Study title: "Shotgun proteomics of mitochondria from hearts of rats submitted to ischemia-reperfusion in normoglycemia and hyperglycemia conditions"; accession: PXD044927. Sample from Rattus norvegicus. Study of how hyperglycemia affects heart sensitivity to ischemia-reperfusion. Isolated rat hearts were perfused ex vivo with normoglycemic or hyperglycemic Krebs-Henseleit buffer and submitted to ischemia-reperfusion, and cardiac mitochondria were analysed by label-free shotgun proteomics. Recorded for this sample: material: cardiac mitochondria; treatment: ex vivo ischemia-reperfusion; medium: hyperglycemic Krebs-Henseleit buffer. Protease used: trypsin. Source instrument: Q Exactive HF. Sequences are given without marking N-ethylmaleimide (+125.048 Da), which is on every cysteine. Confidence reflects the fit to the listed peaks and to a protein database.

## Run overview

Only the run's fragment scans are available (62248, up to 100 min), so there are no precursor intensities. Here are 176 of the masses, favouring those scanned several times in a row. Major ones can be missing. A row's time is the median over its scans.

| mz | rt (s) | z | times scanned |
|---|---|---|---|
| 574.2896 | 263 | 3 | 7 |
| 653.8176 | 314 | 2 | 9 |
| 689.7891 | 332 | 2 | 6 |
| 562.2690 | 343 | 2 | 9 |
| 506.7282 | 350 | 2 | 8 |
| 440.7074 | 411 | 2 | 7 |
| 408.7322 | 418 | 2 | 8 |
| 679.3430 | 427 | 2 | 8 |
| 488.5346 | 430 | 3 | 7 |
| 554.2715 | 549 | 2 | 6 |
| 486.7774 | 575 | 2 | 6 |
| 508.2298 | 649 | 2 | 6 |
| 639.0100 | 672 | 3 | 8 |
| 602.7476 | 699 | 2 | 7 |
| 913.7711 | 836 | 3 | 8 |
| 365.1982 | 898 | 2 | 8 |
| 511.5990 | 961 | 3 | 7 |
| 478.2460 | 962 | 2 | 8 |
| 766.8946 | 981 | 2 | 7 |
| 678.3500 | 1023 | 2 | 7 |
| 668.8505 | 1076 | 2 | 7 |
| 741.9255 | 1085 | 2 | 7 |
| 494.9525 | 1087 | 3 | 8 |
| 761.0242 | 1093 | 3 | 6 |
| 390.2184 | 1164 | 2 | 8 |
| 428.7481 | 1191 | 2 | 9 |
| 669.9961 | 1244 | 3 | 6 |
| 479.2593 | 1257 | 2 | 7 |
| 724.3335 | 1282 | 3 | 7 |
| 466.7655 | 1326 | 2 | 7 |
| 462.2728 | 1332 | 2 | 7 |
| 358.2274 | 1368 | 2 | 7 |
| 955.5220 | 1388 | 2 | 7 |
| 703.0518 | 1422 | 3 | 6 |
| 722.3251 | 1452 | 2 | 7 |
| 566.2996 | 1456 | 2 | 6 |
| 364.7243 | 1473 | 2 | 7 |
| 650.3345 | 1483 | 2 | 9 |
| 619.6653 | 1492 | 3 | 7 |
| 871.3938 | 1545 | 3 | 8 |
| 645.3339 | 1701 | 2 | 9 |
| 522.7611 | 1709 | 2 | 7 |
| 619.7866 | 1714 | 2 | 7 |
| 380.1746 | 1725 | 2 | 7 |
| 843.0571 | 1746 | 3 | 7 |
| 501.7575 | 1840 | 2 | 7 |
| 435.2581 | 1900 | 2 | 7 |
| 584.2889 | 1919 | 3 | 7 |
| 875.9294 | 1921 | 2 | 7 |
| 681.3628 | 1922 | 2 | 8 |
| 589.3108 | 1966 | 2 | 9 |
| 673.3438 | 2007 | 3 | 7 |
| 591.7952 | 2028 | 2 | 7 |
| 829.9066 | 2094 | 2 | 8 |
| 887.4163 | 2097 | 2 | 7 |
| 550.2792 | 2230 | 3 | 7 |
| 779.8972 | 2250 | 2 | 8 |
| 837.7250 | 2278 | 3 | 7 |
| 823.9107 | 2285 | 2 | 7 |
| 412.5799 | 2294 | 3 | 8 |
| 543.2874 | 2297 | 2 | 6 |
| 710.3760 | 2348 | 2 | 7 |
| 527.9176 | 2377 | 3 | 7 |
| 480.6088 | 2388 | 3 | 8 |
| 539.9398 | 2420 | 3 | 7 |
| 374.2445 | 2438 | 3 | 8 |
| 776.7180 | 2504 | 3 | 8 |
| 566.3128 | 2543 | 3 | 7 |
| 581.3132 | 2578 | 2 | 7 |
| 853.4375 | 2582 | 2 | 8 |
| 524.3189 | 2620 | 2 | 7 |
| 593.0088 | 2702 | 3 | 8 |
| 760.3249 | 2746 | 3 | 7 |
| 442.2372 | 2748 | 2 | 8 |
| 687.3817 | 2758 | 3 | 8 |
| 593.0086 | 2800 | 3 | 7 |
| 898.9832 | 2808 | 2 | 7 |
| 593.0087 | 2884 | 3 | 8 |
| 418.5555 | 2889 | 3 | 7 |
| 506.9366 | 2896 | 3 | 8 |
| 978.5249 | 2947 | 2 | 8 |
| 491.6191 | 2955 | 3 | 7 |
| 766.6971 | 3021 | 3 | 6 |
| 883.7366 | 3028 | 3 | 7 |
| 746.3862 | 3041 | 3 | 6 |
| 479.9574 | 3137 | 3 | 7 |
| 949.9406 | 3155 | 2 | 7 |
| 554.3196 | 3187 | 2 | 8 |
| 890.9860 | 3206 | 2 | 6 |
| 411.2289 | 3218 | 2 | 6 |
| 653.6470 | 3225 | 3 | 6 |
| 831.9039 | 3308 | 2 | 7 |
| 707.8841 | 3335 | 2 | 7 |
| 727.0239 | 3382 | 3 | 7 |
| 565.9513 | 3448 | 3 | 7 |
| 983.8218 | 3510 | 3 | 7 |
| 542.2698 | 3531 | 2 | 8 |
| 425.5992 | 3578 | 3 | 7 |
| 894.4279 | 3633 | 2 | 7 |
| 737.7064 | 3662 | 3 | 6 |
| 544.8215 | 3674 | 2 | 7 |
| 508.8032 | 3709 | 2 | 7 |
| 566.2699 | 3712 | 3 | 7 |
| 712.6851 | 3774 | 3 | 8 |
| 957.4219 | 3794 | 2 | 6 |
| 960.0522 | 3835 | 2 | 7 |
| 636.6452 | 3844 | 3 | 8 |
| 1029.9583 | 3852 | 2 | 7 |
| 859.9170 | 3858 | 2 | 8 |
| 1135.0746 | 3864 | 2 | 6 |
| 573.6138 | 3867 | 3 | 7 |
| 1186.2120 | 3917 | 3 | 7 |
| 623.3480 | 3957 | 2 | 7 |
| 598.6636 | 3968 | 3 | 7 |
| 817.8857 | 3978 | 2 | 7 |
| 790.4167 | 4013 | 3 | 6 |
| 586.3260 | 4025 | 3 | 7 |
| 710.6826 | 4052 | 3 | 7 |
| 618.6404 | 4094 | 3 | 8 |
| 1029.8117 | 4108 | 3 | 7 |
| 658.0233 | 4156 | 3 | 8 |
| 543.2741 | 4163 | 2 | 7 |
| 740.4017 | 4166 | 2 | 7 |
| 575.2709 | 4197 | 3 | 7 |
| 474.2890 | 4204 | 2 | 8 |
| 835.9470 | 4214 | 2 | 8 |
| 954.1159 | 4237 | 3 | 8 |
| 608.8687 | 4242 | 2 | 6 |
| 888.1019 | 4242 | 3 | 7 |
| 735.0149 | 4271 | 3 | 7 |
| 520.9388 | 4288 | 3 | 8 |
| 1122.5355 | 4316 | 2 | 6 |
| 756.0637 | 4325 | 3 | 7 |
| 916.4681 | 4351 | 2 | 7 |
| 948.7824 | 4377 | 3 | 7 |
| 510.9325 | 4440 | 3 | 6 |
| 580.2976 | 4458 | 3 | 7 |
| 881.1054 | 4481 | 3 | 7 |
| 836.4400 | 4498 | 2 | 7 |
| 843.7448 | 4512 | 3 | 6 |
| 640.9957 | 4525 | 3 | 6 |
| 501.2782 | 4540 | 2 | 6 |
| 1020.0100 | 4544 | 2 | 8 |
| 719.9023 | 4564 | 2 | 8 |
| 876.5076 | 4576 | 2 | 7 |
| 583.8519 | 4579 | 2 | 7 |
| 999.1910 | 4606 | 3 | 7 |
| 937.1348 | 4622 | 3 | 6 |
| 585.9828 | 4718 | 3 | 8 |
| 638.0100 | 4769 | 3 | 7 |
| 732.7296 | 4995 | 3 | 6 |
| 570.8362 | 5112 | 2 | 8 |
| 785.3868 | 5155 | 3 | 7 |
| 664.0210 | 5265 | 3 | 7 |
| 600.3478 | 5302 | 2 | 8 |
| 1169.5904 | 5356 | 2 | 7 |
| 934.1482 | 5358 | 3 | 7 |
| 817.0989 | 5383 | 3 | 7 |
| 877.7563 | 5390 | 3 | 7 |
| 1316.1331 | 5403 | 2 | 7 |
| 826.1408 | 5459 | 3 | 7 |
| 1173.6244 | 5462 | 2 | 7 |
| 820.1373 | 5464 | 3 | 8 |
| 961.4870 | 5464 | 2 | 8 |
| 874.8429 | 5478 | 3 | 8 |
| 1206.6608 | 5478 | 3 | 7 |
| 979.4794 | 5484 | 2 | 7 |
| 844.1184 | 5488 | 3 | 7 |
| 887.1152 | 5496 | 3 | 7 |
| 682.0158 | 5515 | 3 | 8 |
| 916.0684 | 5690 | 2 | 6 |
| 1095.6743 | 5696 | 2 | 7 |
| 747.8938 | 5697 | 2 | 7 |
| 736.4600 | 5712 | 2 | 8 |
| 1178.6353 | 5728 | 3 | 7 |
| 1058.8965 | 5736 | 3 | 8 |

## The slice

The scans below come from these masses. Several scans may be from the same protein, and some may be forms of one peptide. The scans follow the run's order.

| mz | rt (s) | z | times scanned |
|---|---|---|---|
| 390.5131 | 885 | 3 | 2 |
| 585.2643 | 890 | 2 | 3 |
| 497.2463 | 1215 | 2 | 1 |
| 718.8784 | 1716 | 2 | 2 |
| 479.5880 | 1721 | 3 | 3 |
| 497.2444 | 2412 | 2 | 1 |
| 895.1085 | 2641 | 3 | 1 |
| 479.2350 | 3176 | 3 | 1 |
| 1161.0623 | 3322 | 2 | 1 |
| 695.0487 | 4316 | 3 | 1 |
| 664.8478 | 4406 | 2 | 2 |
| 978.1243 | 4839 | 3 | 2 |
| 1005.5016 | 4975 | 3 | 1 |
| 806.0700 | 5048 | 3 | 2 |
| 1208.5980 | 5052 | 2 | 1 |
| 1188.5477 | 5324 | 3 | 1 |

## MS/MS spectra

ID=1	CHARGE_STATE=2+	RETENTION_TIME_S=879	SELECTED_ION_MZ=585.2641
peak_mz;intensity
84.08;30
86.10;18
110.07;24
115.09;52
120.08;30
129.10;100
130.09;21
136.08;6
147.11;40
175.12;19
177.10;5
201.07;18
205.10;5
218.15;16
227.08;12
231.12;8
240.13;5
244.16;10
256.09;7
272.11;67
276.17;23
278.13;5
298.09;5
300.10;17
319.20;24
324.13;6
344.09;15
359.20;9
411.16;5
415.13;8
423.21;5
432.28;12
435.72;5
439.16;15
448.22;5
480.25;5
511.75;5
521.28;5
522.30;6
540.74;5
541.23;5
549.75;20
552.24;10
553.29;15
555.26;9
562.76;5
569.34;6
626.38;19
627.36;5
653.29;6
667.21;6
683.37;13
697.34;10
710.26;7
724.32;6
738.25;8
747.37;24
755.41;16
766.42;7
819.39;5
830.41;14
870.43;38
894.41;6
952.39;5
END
Peak labels: 147.11: y1 | 218.15: y2 | 319.20: y3 | 432.28: y4 | 569.34: y5 | 755.41: y7 | 870.43: y8 | 435.72: y8 2+ | 549.75: y9 2+ | 300.10: b2 | 415.13: b3 | 738.25: b6 | 952.39: b8 | 129.10: y1-H2O | 130.09: y1-NH3 | 276.17: y5-H2O 2+ | 540.74: y9-H2O 2+ | 541.23: y9-NH3 2+ | 272.11: a2 | 710.26: a6 | 324.13: internal EGH | 344.09: internal CD | 439.16: internal DEGH | 84.08: immonium K-NH3 | 86.10: immonium L/I | 110.07: immonium H
Peptide: ACDEGHITAK [99%]

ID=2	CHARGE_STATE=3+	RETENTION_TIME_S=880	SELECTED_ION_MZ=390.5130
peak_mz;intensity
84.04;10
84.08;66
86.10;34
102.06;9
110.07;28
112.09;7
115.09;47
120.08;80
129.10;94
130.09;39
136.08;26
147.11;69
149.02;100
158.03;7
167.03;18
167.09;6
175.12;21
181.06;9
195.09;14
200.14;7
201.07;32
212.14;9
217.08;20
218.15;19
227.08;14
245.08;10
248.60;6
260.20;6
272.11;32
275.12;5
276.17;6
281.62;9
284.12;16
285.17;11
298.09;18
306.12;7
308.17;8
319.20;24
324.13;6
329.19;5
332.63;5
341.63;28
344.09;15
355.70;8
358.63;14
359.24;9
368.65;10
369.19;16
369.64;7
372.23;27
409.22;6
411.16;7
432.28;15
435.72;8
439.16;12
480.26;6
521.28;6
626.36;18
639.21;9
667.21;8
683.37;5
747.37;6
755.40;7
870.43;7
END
Same neutral mass as scan 1, in a different charge state and at about the same time. Shared peaks include scan 1's y1, y2, y3, y4, y7, y8 and y8 2+.
Peak labels: 147.11: y1 | 218.15: y2 | 319.20: y3 | 432.28: y4 | 285.17: y5 2+ | 626.36: y6 | 755.40: y7 | 870.43: y8 | 435.72: y8 2+ | 129.10: y1-H2O | 130.09: y1-NH3 | 200.14: y2-H2O | 276.17: y5-H2O 2+ | 272.11: a2 | 306.12: internal EGH-H2O | 308.17: internal GHI | 324.13: internal EGH | 409.22: internal GHIT | 439.16: internal DEGH | 84.04: immonium E-H2O | 84.08: immonium K-NH3 | 86.10: immonium L/I | 102.06: immonium E | 110.07: immonium H
Peptide: ACDEGHITAK [99%]

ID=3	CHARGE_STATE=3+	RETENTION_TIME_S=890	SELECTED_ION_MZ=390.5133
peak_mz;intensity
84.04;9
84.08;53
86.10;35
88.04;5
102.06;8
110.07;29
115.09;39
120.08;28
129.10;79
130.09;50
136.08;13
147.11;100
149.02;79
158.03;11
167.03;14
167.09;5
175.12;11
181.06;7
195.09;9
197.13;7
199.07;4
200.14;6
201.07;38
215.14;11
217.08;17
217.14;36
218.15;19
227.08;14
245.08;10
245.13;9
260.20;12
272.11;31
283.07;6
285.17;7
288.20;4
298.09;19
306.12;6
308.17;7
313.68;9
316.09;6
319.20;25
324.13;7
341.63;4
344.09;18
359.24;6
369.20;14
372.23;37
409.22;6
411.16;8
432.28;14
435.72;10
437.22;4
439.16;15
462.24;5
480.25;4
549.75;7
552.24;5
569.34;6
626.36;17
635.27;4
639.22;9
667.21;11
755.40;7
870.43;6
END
Same precursor as scan 2 and at about the same time. Shared peaks include scan 2's y2, y3, y4, y5 2+, y6, y7, y8 and y8 2+.
Peak labels: 147.11: y1 | 218.15: y2 | 319.20: y3 | 432.28: y4 | 569.34: y5 | 285.17: y5 2+ | 626.36: y6 | 313.68: y6 2+ | 755.40: y7 | 870.43: y8 | 435.72: y8 2+ | 549.75: y9 2+ | 129.10: y1-H2O | 130.09: y1-NH3 | 200.14: y2-H2O | 369.20: y7-H2O 2+ | 272.11: a2 | 306.12: internal EGH-H2O | 308.17: internal GHI | 324.13: internal EGH | 409.22: internal GHIT | 437.22: internal EGHI | 439.16: internal DEGH | 84.04: immonium E-H2O | 84.08: immonium K-NH3 | 86.10: immonium L/I | 88.04: immonium D | 102.06: immonium E | 110.07: immonium H
Peptide: ACDEGHITAK [99%]

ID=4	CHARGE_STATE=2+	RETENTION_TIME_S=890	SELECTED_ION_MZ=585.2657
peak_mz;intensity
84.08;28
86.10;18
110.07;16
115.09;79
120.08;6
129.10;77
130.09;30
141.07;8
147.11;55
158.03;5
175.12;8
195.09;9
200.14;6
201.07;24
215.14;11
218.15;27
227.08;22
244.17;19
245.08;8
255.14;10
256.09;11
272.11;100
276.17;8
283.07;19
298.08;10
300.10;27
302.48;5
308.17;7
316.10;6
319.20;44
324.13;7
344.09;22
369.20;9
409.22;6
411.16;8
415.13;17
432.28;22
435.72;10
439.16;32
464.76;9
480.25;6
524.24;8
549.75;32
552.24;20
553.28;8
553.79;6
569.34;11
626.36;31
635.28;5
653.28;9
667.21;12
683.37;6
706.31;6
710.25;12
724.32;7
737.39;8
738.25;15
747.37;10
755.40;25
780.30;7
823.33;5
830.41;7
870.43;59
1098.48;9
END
Same neutral mass as scan 2, at another charge and at about the same time. Recurring here: scan 2's y1, y2, y3, y4, y6, y7, y8 and y8 2+.
Peak labels: 147.11: y1 | 218.15: y2 | 319.20: y3 | 432.28: y4 | 569.34: y5 | 626.36: y6 | 755.40: y7 | 870.43: y8 | 435.72: y8 2+ | 1098.48: y9 | 549.75: y9 2+ | 300.10: b2 | 415.13: b3 | 738.25: b6 | 129.10: y1-H2O | 130.09: y1-NH3 | 200.14: y2-H2O | 276.17: y5-H2O 2+ | 737.39: y7-H2O | 369.20: y7-H2O 2+ | 272.11: a2 | 710.25: a6 | 195.09: internal GH | 215.14: internal IT | 245.08: internal DE | 308.17: internal GHI | 316.10: internal CD-CO | 324.13: internal EGH | 344.09: internal CD | 409.22: internal GHIT | 439.16: internal DEGH | 84.08: immonium K-NH3 | 86.10: immonium L/I | 110.07: immonium H
Peptide: ACDEGHITAK [99%]

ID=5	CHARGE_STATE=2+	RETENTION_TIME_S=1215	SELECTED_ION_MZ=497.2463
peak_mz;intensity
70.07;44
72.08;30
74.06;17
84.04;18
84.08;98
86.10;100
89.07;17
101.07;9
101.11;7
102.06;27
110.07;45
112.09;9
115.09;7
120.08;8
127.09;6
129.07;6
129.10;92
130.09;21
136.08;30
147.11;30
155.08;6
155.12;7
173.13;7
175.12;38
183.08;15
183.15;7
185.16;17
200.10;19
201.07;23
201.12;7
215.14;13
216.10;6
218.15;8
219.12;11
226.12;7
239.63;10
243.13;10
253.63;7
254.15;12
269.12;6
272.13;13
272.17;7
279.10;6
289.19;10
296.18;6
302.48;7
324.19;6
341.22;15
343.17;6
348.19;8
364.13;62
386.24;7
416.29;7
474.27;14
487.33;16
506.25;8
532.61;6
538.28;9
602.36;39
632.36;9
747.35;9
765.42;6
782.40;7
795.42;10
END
Peak labels: 147.11: y1 | 416.29: y3 | 487.33: y4 | 602.36: y5 | 765.42: y6 | 129.10: y1-H2O | 130.09: y1-NH3 | 201.07: a1 | 364.13: a2 | 84.08: immonium K-NH3 | 86.10: immonium L/I | 101.11: immonium K | 112.09: immonium R-NH3 | 136.08: immonium Y
Peptide: CYDALRK [99%]

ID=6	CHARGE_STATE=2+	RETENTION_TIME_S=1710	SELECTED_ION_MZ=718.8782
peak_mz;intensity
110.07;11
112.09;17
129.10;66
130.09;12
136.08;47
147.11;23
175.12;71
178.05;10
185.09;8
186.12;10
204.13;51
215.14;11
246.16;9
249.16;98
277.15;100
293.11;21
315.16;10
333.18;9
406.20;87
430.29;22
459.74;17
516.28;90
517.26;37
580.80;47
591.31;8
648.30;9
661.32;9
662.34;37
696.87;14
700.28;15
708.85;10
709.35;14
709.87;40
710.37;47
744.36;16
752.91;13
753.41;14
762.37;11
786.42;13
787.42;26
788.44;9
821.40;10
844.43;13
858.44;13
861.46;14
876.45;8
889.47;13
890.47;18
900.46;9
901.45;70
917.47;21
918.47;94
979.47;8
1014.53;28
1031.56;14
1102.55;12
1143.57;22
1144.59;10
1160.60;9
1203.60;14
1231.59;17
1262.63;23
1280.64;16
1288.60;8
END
Peak labels: 175.12: y1 | 430.29: y3 | 861.46: y8 | 918.47: y9 | 459.74: y9 2+ | 1031.56: y10 | 516.28: y10 2+ | 1160.60: y11 | 580.80: y11 2+ | 662.34: y12 2+ | 277.15: b2 | 406.20: b3 | 1262.63: b12 | 786.42: y7-H2O | 844.43: y8-NH3 | 900.46: y9-H2O | 901.45: y9-NH3 | 1014.53: y10-NH3 | 1143.57: y11-NH3 | 249.16: a2 | 709.87: precursor-H2O 2+ | 710.37: precursor-NH3 2+ | 293.11: internal YE | 112.09: immonium R-NH3 | 136.08: immonium Y
Peptide: LYEIGGGTSEVRR [99%]
Probably mixed in: ISNRPAFMPSEGK, 2+, precursor 717.36. Ions: 147.11: y1 | 204.13: y2 | 315.16: b3 | 333.18: y3 | 517.26: y5 | 648.30: y6 | 917.47: b8

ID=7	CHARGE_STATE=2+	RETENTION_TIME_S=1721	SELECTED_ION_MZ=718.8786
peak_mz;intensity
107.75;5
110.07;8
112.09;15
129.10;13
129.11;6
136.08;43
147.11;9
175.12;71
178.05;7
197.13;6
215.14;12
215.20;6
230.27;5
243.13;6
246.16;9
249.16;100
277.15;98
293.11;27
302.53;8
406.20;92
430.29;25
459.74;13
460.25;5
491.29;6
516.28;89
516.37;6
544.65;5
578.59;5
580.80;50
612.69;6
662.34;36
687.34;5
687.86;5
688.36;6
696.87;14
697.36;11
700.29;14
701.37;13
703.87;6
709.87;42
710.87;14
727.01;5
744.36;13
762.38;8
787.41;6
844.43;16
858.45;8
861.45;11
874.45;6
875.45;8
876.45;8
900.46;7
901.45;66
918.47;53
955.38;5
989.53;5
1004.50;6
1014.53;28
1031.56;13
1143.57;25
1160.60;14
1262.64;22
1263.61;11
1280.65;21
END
The same precursor as scan 6 and at about the same time. Shared peaks include scan 6's y8, y9, y9 2+, y10, y10 2+, y11, y11 2+ and y12 2+.
Peak labels: 175.12: y1 | 430.29: y3 | 861.45: y8 | 918.47: y9 | 459.74: y9 2+ | 1031.56: y10 | 516.28: y10 2+ | 1160.60: y11 | 580.80: y11 2+ | 662.34: y12 2+ | 277.15: b2 | 406.20: b3 | 1262.64: b12 | 787.41: y7-NH3 | 844.43: y8-NH3 | 900.46: y9-H2O | 901.45: y9-NH3 | 1014.53: y10-NH3 | 1143.57: y11-NH3 | 249.16: a2 | 709.87: precursor-H2O 2+ | 215.14: internal EI-CO | 243.13: internal EI | 293.11: internal YE | 112.09: immonium R-NH3 | 129.11: immonium R | 136.08: immonium Y
Peptide: LYEIGGGTSEVRR [99%]

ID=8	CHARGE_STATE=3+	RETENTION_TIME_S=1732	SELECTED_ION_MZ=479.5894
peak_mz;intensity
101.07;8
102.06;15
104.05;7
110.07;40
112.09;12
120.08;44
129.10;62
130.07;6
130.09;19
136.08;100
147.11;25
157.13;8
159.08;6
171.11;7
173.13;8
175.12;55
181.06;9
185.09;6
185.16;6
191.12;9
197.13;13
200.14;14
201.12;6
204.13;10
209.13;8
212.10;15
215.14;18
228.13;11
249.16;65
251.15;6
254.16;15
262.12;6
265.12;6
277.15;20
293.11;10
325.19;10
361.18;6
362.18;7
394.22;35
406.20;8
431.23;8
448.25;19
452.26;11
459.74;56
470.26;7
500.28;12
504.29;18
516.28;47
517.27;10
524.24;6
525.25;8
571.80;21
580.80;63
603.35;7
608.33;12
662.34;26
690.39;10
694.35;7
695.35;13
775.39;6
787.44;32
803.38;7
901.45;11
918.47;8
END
Same neutral mass as scan 7, at another charge and at about the same time. Recurring here: scan 7's b2, b3, y1, y9, y9 2+, y10 2+, y11 2+ and y12 2+.
Peak labels: 175.12: y1 | 431.23: y8 2+ | 918.47: y9 | 459.74: y9 2+ | 516.28: y10 2+ | 580.80: y11 2+ | 662.34: y12 2+ | 277.15: b2 | 406.20: b3 | 901.45: y9-NH3 | 571.80: y11-H2O 2+ | 249.16: a2 | 159.08: internal GT | 171.11: internal IG | 228.13: internal IGG | 265.12: internal YE-CO | 293.11: internal YE | 102.06: immonium E | 112.09: immonium R-NH3 | 136.08: immonium Y
Peptide: LYEIGGGTSEVRR [99%]

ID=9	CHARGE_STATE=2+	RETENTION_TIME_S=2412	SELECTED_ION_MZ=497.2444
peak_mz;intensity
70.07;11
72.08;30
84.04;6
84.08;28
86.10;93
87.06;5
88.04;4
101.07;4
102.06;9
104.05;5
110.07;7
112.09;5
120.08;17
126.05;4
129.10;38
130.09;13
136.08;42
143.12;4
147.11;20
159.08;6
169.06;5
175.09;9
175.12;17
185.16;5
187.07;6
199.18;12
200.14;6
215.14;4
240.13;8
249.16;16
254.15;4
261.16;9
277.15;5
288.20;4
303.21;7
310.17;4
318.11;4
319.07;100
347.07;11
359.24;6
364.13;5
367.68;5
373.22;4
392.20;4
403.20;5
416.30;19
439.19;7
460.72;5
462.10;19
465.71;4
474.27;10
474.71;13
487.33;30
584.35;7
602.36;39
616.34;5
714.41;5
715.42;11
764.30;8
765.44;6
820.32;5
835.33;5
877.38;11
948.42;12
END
The same precursor as scan 5, but 20 min later. The peaks in common include that scan's y1, y3, y4 and y5.
Peak labels: 147.11: y1 | 303.21: y2 | 416.30: y3 | 487.33: y4 | 602.36: y5 | 129.10: y1-H2O | 130.09: y1-NH3 | 584.35: y5-H2O | 364.13: a2 | 84.08: immonium K-NH3 | 86.10: immonium L/I | 88.04: immonium D | 112.09: immonium R-NH3 | 136.08: immonium Y
Peptide: CYDALRK [99%]

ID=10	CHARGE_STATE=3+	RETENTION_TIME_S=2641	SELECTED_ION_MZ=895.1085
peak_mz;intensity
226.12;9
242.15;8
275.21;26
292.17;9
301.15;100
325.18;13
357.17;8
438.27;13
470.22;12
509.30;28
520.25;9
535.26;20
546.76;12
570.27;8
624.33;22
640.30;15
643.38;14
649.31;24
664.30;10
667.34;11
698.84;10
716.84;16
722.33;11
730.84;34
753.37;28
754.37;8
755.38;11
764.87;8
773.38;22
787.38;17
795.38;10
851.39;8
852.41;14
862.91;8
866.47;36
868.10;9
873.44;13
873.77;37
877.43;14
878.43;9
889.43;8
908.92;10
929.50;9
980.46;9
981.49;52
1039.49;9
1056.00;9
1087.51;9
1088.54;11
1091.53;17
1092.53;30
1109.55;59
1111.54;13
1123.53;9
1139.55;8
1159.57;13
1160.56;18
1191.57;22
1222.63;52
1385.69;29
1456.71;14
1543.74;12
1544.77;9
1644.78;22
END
Peak labels: 852.41: y7 | 1109.55: y10 | 1222.63: y11 | 1191.57: y22 2+ | 1092.53: b9 | 546.76: b9 2+ | 1091.53: y10-H2O | 787.38: y16-H2O 2+ | 889.43: precursor-NH3 3+ | 325.18: internal GPGI
Peptide: MGLPSTWRYGTGPGIGTVTM[Oxidation]VSWGR [40%] / none of these [60%]

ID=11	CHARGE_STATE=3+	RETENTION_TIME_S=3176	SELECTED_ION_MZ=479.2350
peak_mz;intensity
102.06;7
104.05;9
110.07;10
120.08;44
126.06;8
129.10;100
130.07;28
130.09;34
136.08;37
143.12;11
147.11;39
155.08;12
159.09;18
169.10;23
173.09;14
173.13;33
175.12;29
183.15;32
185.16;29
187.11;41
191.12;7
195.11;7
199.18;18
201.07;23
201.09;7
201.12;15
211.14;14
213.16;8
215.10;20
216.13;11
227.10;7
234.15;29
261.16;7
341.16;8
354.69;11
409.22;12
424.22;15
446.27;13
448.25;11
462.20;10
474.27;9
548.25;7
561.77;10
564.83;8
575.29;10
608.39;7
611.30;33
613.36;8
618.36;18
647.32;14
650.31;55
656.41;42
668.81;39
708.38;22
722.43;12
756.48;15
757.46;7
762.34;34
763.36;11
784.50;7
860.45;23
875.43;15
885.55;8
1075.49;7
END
Peak labels: 147.11: y1 | 234.15: y2 | 462.20: y3 | 575.29: y4 | 561.77: y8 2+ | 611.30: y9 2+ | 668.81: y10 2+ | 215.10: b2 | 129.10: y1-H2O | 130.09: y1-NH3 | 216.13: y2-H2O | 187.11: a2 | 548.25: internal FRED | 102.06: immonium E | 120.08: immonium F
Peptide: VDVFREDLCSK [99%]

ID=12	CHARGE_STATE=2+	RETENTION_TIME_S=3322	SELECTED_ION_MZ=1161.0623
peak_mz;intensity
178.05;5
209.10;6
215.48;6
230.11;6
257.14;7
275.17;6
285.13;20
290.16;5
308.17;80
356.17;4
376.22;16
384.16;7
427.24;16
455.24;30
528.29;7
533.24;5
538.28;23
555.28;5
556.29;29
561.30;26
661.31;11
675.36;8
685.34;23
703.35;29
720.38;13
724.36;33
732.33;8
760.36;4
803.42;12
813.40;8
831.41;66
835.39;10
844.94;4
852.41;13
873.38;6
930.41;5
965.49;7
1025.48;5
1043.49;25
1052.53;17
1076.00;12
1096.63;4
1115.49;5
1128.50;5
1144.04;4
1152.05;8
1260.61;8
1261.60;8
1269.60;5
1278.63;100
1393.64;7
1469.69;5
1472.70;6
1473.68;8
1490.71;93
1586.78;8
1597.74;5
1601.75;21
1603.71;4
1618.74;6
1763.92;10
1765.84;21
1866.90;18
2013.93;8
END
Peak labels: 275.17: y2 | 376.22: y3 | 561.30: y5 | 724.36: y6 | 852.41: y7 | 965.49: y8 | 1052.53: y9 | 1278.63: y11 | 1393.64: y12 | 1490.71: y13 | 1618.74: y14 | 1765.84: y15 | 1866.90: y16 | 2013.93: y17 | 1076.00: y18 2+ | 308.17: b3 | 455.24: b4 | 556.29: b5 | 703.35: b6 | 831.41: b7 | 1043.49: b9 | 1269.60: b11 | 1469.69: b13 | 1597.74: b14 | 835.39: y7-NH3 | 1260.61: y11-H2O | 1261.60: y11-NH3 | 1472.70: y13-H2O | 1473.68: y13-NH3 | 1601.75: y14-NH3 | 290.16: b3-H2O | 538.28: b5-H2O | 685.34: b6-H2O | 813.40: b7-H2O | 1025.48: b9-H2O | 427.24: a4 | 675.36: a6 | 803.42: a7 | 1152.05: precursor-H2O 2+ | 209.10: internal AH | 230.11: internal QT | 257.14: internal HF-CO | 285.13: internal HF | 356.17: internal AHF | 555.28: internal PESLQ
Peptide: VAHFTFQPDPESLQYGQTQK [99%]

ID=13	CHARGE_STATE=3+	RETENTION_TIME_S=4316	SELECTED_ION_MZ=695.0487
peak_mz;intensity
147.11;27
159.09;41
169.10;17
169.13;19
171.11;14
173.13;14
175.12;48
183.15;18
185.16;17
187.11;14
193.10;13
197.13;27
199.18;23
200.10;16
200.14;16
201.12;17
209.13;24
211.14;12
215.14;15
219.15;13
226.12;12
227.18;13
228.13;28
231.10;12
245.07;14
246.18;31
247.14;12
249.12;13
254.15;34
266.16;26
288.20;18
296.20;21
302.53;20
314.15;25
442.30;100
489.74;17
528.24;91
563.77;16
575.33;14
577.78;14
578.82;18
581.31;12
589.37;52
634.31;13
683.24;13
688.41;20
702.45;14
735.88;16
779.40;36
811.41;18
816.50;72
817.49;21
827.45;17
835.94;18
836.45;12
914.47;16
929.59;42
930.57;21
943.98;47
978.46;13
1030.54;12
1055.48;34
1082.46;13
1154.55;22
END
Peak labels: 147.11: y1 | 246.18: y2 | 173.13: y3 2+ | 442.30: y4 | 589.37: y5 | 702.45: y6 | 816.50: y7 | 929.59: y8 | 266.16: b2 | 581.31: b5 | 811.41: b7 | 1055.48: b9 | 528.24: b9 2+ | 1154.55: b10 | 577.78: b10 2+ | 634.31: b11 2+ | 296.20: internal PVV
Peptide: HKPAFTEEDVLNIFPVVK [99%]

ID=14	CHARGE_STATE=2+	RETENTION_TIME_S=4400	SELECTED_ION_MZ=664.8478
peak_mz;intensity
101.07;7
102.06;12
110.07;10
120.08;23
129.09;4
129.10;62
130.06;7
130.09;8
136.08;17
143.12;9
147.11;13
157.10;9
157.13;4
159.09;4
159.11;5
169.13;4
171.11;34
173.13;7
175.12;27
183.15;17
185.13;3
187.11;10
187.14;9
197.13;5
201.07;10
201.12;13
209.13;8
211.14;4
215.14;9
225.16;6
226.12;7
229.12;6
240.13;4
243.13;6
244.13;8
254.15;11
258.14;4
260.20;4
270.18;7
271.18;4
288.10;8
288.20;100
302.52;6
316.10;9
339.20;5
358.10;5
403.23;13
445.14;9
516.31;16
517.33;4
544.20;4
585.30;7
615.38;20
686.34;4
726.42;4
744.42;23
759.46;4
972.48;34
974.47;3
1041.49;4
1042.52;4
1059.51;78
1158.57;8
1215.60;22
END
Peak labels: 175.12: y1 | 288.20: y2 | 403.23: y3 | 516.31: y4 | 615.38: y5 | 744.42: y6 | 972.48: y7 | 1059.51: y8 | 1215.60: y10 | 171.11: b2 | 270.18: b3 | 1041.49: b9 | 271.18: y2-NH3 | 726.42: y6-H2O | 339.20: b4-H2O | 143.12: a2 | 129.10: internal GV-CO | 157.10: internal GV | 159.11: internal VS-CO | 187.11: internal VS | 201.12: internal EV-CO | 226.12: internal GVS-H2O | 229.12: internal EV | 244.13: internal GVS | 288.10: internal SC-CO | 316.10: internal SC | 358.10: internal CE | 445.14: internal SCE | 544.20: internal VSCE | 102.06: immonium E
Peptide: LGVSCEVIDLR [99%]

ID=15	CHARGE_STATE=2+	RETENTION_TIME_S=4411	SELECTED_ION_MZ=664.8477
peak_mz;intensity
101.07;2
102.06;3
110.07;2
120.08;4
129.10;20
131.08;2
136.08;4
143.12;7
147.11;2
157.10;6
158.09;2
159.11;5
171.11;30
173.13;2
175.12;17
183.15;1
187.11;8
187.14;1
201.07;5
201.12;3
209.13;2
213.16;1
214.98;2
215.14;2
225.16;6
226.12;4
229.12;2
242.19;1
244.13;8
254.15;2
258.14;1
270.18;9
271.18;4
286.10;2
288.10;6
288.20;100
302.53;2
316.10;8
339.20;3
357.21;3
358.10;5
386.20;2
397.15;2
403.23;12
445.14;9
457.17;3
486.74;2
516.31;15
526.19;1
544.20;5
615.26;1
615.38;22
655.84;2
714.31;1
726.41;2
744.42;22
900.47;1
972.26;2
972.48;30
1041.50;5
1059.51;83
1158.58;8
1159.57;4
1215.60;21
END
The same precursor as scan 14 and at about the same time. Shared peaks include that scan's y2, y3, y4, y5, y6, y7, y8 and y10.
Peak labels: 175.12: y1 | 288.20: y2 | 403.23: y3 | 516.31: y4 | 615.38: y5 | 744.42: y6 | 972.48: y7 | 486.74: y7 2+ | 1059.51: y8 | 1158.58: y9 | 1215.60: y10 | 171.11: b2 | 270.18: b3 | 357.21: b4 | 714.31: b6 | 158.09: y1-NH3 | 271.18: y2-NH3 | 386.20: y3-NH3 | 726.41: y6-H2O | 339.20: b4-H2O | 143.12: a2 | 242.19: a3 | 655.84: precursor-H2O 2+ | 129.10: internal GV-CO | 157.10: internal GV | 159.11: internal VS-CO | 187.11: internal VS | 201.12: internal EV-CO | 213.16: internal VI | 226.12: internal GVS-H2O | 229.12: internal EV | 244.13: internal GVS | 288.10: internal SC-CO | 316.10: internal SC | 358.10: internal CE | 445.14: internal SCE | 457.17: internal CEV | 102.06: immonium E
Peptide: LGVSCEVIDLR [99%]

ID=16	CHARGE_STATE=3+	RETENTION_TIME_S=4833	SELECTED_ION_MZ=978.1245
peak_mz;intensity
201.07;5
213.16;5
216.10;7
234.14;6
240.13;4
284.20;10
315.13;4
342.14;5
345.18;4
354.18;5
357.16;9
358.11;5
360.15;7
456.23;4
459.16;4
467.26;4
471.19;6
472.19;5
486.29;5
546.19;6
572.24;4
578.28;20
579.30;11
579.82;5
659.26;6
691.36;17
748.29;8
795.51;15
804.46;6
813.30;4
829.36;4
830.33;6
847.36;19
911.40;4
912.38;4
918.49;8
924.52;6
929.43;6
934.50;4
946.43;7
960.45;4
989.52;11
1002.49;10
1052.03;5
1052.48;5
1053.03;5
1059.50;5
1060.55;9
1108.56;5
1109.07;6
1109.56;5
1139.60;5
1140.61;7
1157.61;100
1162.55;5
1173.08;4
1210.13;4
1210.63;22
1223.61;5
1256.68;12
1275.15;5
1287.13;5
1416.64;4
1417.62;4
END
Peak labels: 234.14: y2 | 578.28: y5 | 691.36: y6 | 804.46: y7 | 918.49: y8 | 989.52: y9 | 1060.55: y10 | 1157.61: y11 | 579.30: y11 2+ | 1256.68: y12 | 1002.49: y17 2+ | 1052.03: y18 2+ | 1108.56: y19 2+ | 1173.08: y20 2+ | 1287.13: y21 2+ | 360.15: b4 | 830.33: b7 | 345.18: y3-H2O | 1139.60: y11-H2O | 342.14: b4-H2O | 813.30: b7-NH3 | 911.40: b8-H2O | 912.38: b8-NH3 | 213.16: internal LV | 216.10: internal NT | 240.13: internal PAA | 354.18: internal PAAN | 357.16: internal CK | 358.11: internal CE | 456.23: internal CKV | 459.16: internal TCE | 467.26: internal PAANI | 471.19: internal CEL | 472.19: internal DCK
Peptide: GSNTCELVFEDCKVPAANILSQESK [99%]

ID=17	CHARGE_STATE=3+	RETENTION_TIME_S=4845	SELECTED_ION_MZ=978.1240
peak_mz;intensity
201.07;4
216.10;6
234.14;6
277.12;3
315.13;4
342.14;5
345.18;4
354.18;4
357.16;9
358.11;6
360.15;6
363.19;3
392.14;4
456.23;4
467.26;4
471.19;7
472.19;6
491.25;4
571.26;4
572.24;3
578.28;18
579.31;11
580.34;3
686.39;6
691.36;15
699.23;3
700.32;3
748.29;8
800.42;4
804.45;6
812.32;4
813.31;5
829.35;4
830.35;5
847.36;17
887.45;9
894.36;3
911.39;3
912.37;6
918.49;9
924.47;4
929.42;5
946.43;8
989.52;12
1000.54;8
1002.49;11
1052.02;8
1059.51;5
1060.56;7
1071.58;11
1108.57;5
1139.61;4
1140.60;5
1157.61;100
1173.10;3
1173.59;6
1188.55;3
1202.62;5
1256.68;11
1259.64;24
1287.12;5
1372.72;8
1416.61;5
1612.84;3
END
The same precursor as scan 16 and at about the same time. Recurring here: scan 16's y11, y11 2+, y12, y17 2+, y18 2+, y19 2+, y20 2+ and y21 2+.
Peak labels: 234.14: y2 | 363.19: y3 | 491.25: y4 | 578.28: y5 | 691.36: y6 | 804.45: y7 | 918.49: y8 | 989.52: y9 | 1060.56: y10 | 1157.61: y11 | 579.31: y11 2+ | 1256.68: y12 | 1612.84: y14 | 1002.49: y17 2+ | 1052.02: y18 2+ | 1108.57: y19 2+ | 1173.10: y20 2+ | 1287.12: y21 2+ | 360.15: b4 | 830.35: b7 | 929.42: b8 | 345.18: y3-H2O | 1139.61: y11-H2O | 1140.60: y11-NH3 | 342.14: b4-H2O | 699.23: b6-H2O | 812.32: b7-H2O | 813.31: b7-NH3 | 911.39: b8-H2O | 912.37: b8-NH3 | 216.10: internal NT | 277.12: internal FE | 354.18: internal PAAN | 357.16: internal CK | 358.11: internal CE | 392.14: internal FED | 456.23: internal CKV | 467.26: internal PAANI | 471.19: internal CEL | 472.19: internal DCK | 571.26: internal DCKV | 580.34: internal PAANIL
Peptide: GSNTCELVFEDCKVPAANILSQESK [99%]

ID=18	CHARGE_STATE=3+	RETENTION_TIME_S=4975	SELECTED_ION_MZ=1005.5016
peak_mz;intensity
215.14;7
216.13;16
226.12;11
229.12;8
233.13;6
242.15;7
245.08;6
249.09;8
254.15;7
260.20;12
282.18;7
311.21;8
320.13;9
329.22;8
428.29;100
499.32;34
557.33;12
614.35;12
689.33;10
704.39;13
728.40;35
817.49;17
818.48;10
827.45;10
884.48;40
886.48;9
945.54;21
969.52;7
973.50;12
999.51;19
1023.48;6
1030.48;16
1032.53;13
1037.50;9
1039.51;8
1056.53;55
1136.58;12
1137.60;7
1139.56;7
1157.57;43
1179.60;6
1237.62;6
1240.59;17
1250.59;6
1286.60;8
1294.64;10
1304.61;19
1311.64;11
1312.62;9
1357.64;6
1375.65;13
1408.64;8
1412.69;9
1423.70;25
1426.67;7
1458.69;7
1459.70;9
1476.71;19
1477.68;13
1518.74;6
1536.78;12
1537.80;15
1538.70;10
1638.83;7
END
Peak labels: no ion series assigned
Peptide: no peptide assigned
Some peaks fit a peptide that may have been co-isolated: SKIVEFLQSFDEITAM[Oxidation]TGDGVNDAPALK, 3+, precursor 1004.84. Ions: 216.13: b2 | 260.20: y2 | 329.22: b3 | 428.29: b4 | 499.32: y5 | 557.33: b5 | 614.35: y6 | 704.39: b6 | 728.40: y7 | 884.48: y9 | 945.54: b8 | 999.51: y10 | 1056.53: y11 | 1157.57: y12 | 1304.61: y13 | 1375.65: y14 | 1476.71: y15

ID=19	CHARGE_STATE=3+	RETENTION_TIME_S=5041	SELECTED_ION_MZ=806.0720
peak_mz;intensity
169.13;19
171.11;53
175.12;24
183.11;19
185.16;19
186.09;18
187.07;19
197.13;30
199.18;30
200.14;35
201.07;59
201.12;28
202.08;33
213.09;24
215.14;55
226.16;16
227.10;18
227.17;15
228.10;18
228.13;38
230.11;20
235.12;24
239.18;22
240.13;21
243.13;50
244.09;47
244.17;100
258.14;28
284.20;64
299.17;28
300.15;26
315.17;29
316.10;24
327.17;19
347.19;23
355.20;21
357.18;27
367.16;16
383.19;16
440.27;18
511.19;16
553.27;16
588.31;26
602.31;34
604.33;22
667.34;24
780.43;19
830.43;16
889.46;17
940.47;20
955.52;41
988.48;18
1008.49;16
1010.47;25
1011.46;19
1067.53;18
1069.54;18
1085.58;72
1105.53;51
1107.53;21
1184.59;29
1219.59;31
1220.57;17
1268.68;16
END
Peak labels: 244.17: y2 | 667.34: y5 | 780.43: y6 | 1008.49: y7 | 1105.53: y8 | 553.27: y8 2+ | 1219.59: y9 | 1010.47: y15 2+ | 171.11: b2 | 284.20: b3 | 1069.54: b9 | 226.16: y2-H2O | 355.20: y3-H2O
Peptide: GLLLSCIEDKNPCIFFEPK [99%]

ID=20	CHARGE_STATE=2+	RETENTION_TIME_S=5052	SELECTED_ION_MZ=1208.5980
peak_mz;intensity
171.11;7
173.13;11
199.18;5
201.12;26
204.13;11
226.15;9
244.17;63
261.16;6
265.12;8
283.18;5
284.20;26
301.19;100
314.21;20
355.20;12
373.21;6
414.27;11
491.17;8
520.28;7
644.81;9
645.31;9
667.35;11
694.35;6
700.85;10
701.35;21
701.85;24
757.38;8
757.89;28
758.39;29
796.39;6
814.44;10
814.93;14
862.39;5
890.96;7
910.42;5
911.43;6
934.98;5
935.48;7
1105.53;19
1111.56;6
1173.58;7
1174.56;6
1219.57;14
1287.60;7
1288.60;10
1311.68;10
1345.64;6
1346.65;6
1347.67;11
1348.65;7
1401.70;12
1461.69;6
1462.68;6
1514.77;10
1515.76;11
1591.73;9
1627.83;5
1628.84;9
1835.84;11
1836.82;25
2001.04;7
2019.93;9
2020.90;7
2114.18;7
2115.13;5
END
The same neutral mass as scan 19, in a different charge state and at about the same time. The peaks in common include scan 19's b2, b3, y2, y5, y8 and y9.
Peak labels: 244.17: y2 | 373.21: y3 | 520.28: y4 | 667.35: y5 | 1105.53: y8 | 1219.57: y9 | 1347.67: y10 | 1462.68: y11 | 1591.73: y12 | 2019.93: y15 | 171.11: b2 | 284.20: b3 | 1311.68: b11 | 226.15: y2-H2O | 355.20: y3-H2O | 694.35: b6-H2O | 314.21: internal LLS
Peptide: GLLLSCIEDKNPCIFFEPK [99%]

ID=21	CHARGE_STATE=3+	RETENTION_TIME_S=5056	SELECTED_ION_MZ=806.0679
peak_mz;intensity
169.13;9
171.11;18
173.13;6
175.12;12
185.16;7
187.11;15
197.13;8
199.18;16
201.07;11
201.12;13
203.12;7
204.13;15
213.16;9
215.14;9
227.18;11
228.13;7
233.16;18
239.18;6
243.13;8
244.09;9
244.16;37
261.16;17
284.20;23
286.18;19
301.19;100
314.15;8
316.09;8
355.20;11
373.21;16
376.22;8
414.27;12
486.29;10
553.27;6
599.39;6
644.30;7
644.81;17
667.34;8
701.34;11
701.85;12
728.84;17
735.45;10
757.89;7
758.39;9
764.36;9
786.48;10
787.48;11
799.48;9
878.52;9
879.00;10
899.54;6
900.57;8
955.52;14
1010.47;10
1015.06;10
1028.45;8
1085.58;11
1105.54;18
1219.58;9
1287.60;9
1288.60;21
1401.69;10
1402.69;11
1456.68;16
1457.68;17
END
The same neutral mass as scan 20, at another charge and at about the same time. Recurring here: scan 20's b2, b3, y2, y3, y5, y8 and y9.
Peak labels: 244.16: y2 | 373.21: y3 | 187.11: y3 2+ | 667.34: y5 | 1105.54: y8 | 553.27: y8 2+ | 1219.58: y9 | 1010.47: y15 2+ | 171.11: b2 | 284.20: b3 | 355.20: y3-H2O
Peptide: GLLLSCIEDKNPCIFFEPK [90%]

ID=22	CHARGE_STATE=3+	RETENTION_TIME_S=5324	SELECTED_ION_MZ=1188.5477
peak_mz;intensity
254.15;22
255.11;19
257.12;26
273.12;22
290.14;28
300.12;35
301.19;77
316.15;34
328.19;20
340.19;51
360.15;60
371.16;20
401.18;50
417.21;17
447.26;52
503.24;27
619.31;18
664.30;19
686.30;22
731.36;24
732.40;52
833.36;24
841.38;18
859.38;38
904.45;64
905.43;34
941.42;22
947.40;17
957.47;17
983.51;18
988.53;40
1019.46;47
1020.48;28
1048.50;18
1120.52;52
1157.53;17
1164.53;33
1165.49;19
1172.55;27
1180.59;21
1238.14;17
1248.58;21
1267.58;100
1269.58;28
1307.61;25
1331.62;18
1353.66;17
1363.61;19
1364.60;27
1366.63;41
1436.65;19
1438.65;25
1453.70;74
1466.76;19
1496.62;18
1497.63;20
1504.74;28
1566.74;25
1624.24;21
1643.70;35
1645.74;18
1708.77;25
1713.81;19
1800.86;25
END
Peak labels: 447.26: y4 | 619.31: y6 | 732.40: y7 | 904.45: y9 | 1019.46: y10 | 1120.52: y11 | 1267.58: y12 | 1366.63: y13 | 1453.70: y14 | 1566.74: y15 | 1713.81: y16 | 1800.86: y17 | 957.47: y18 2+ | 1307.61: y24 2+ | 1364.60: y25 2+ | 316.15: b3 | 686.30: b7 | 833.36: b8 | 947.40: b9 | 1436.65: y14-NH3 | 300.12: internal DPS | 371.16: internal PSDA
Peptide: SLDPSDAFNGVDCNSLSFLSVFTDGDLGDSGKR as its M+3 isotope [55%] / SLDPSDAFN[Deamidated]GVDCNSLSFLSVFTDGDLGDSGKR as its M+2 isotope [25%] / SLDPSDAFNGVDCN[Deamidated]SLSFLSVFTDGDLGDSGKR as its M+2 isotope [10%]

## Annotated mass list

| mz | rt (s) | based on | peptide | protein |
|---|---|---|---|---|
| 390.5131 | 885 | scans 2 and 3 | ACDEGHITAK | Ivd |
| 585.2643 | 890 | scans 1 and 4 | ACDEGHITAK | Ivd |
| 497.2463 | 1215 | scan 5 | CYDALRK | Bckdhb |
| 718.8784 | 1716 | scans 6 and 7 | LYEIGGGTSEVRR | Ivd |
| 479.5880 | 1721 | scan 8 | LYEIGGGTSEVRR | Ivd |
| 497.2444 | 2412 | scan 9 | CYDALRK | Bckdhb |
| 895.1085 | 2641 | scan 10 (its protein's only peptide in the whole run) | MGLPSTWRYGTGPGIGTVTM[Oxidation]VSWGR (only a guess) | Fgfr2, if the peptide is right (rests on one peptide) |
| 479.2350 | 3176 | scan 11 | VDVFREDLCSK | Psme1 |
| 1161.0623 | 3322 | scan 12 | VAHFTFQPDPESLQYGQTQK | Bckdhb |
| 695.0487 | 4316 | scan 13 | HKPAFTEEDVLNIFPVVK | Cluh |
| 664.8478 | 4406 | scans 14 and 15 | LGVSCEVIDLR | Bckdhb |
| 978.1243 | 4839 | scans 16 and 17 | GSNTCELVFEDCKVPAANILSQESK | Ivd |
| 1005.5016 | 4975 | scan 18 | no label | - |
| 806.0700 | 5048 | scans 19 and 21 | GLLLSCIEDKNPCIFFEPK | Bckdhb |
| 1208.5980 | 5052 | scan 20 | GLLLSCIEDKNPCIFFEPK | Bckdhb |
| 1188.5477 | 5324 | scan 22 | SLDPSDAFNGVDCNSLSFLSVFTDGDLGDSGKR as its M+3 isotope (uncertain) | Cluh |

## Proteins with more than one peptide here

- Scans 1, 2, 3, 4, 6, 7, 8, 16 and 17: 3 peptides of Isovaleryl-CoA dehydrogenase, mitochondrial (Ivd, P12007). These scans cover residues 248-272, 347-356 and 400-412 of its 424 residues.
- Scans 5, 9, 12, 14, 15, 19, 20 and 21: 4 peptides of 2-oxoisovalerate dehydrogenase subunit beta, mitochondrial (Bckdhb, P35738). These scans cover residues 49-68, 221-239, 293-303 and 380-386 of its 390 residues.
- Scans 13 and 22: 2 peptides of Clustered mitochondria protein homolog (Cluh, A0A0U1RRV5). These scans cover residues 179-211 and 992-1009 of its 1349 residues.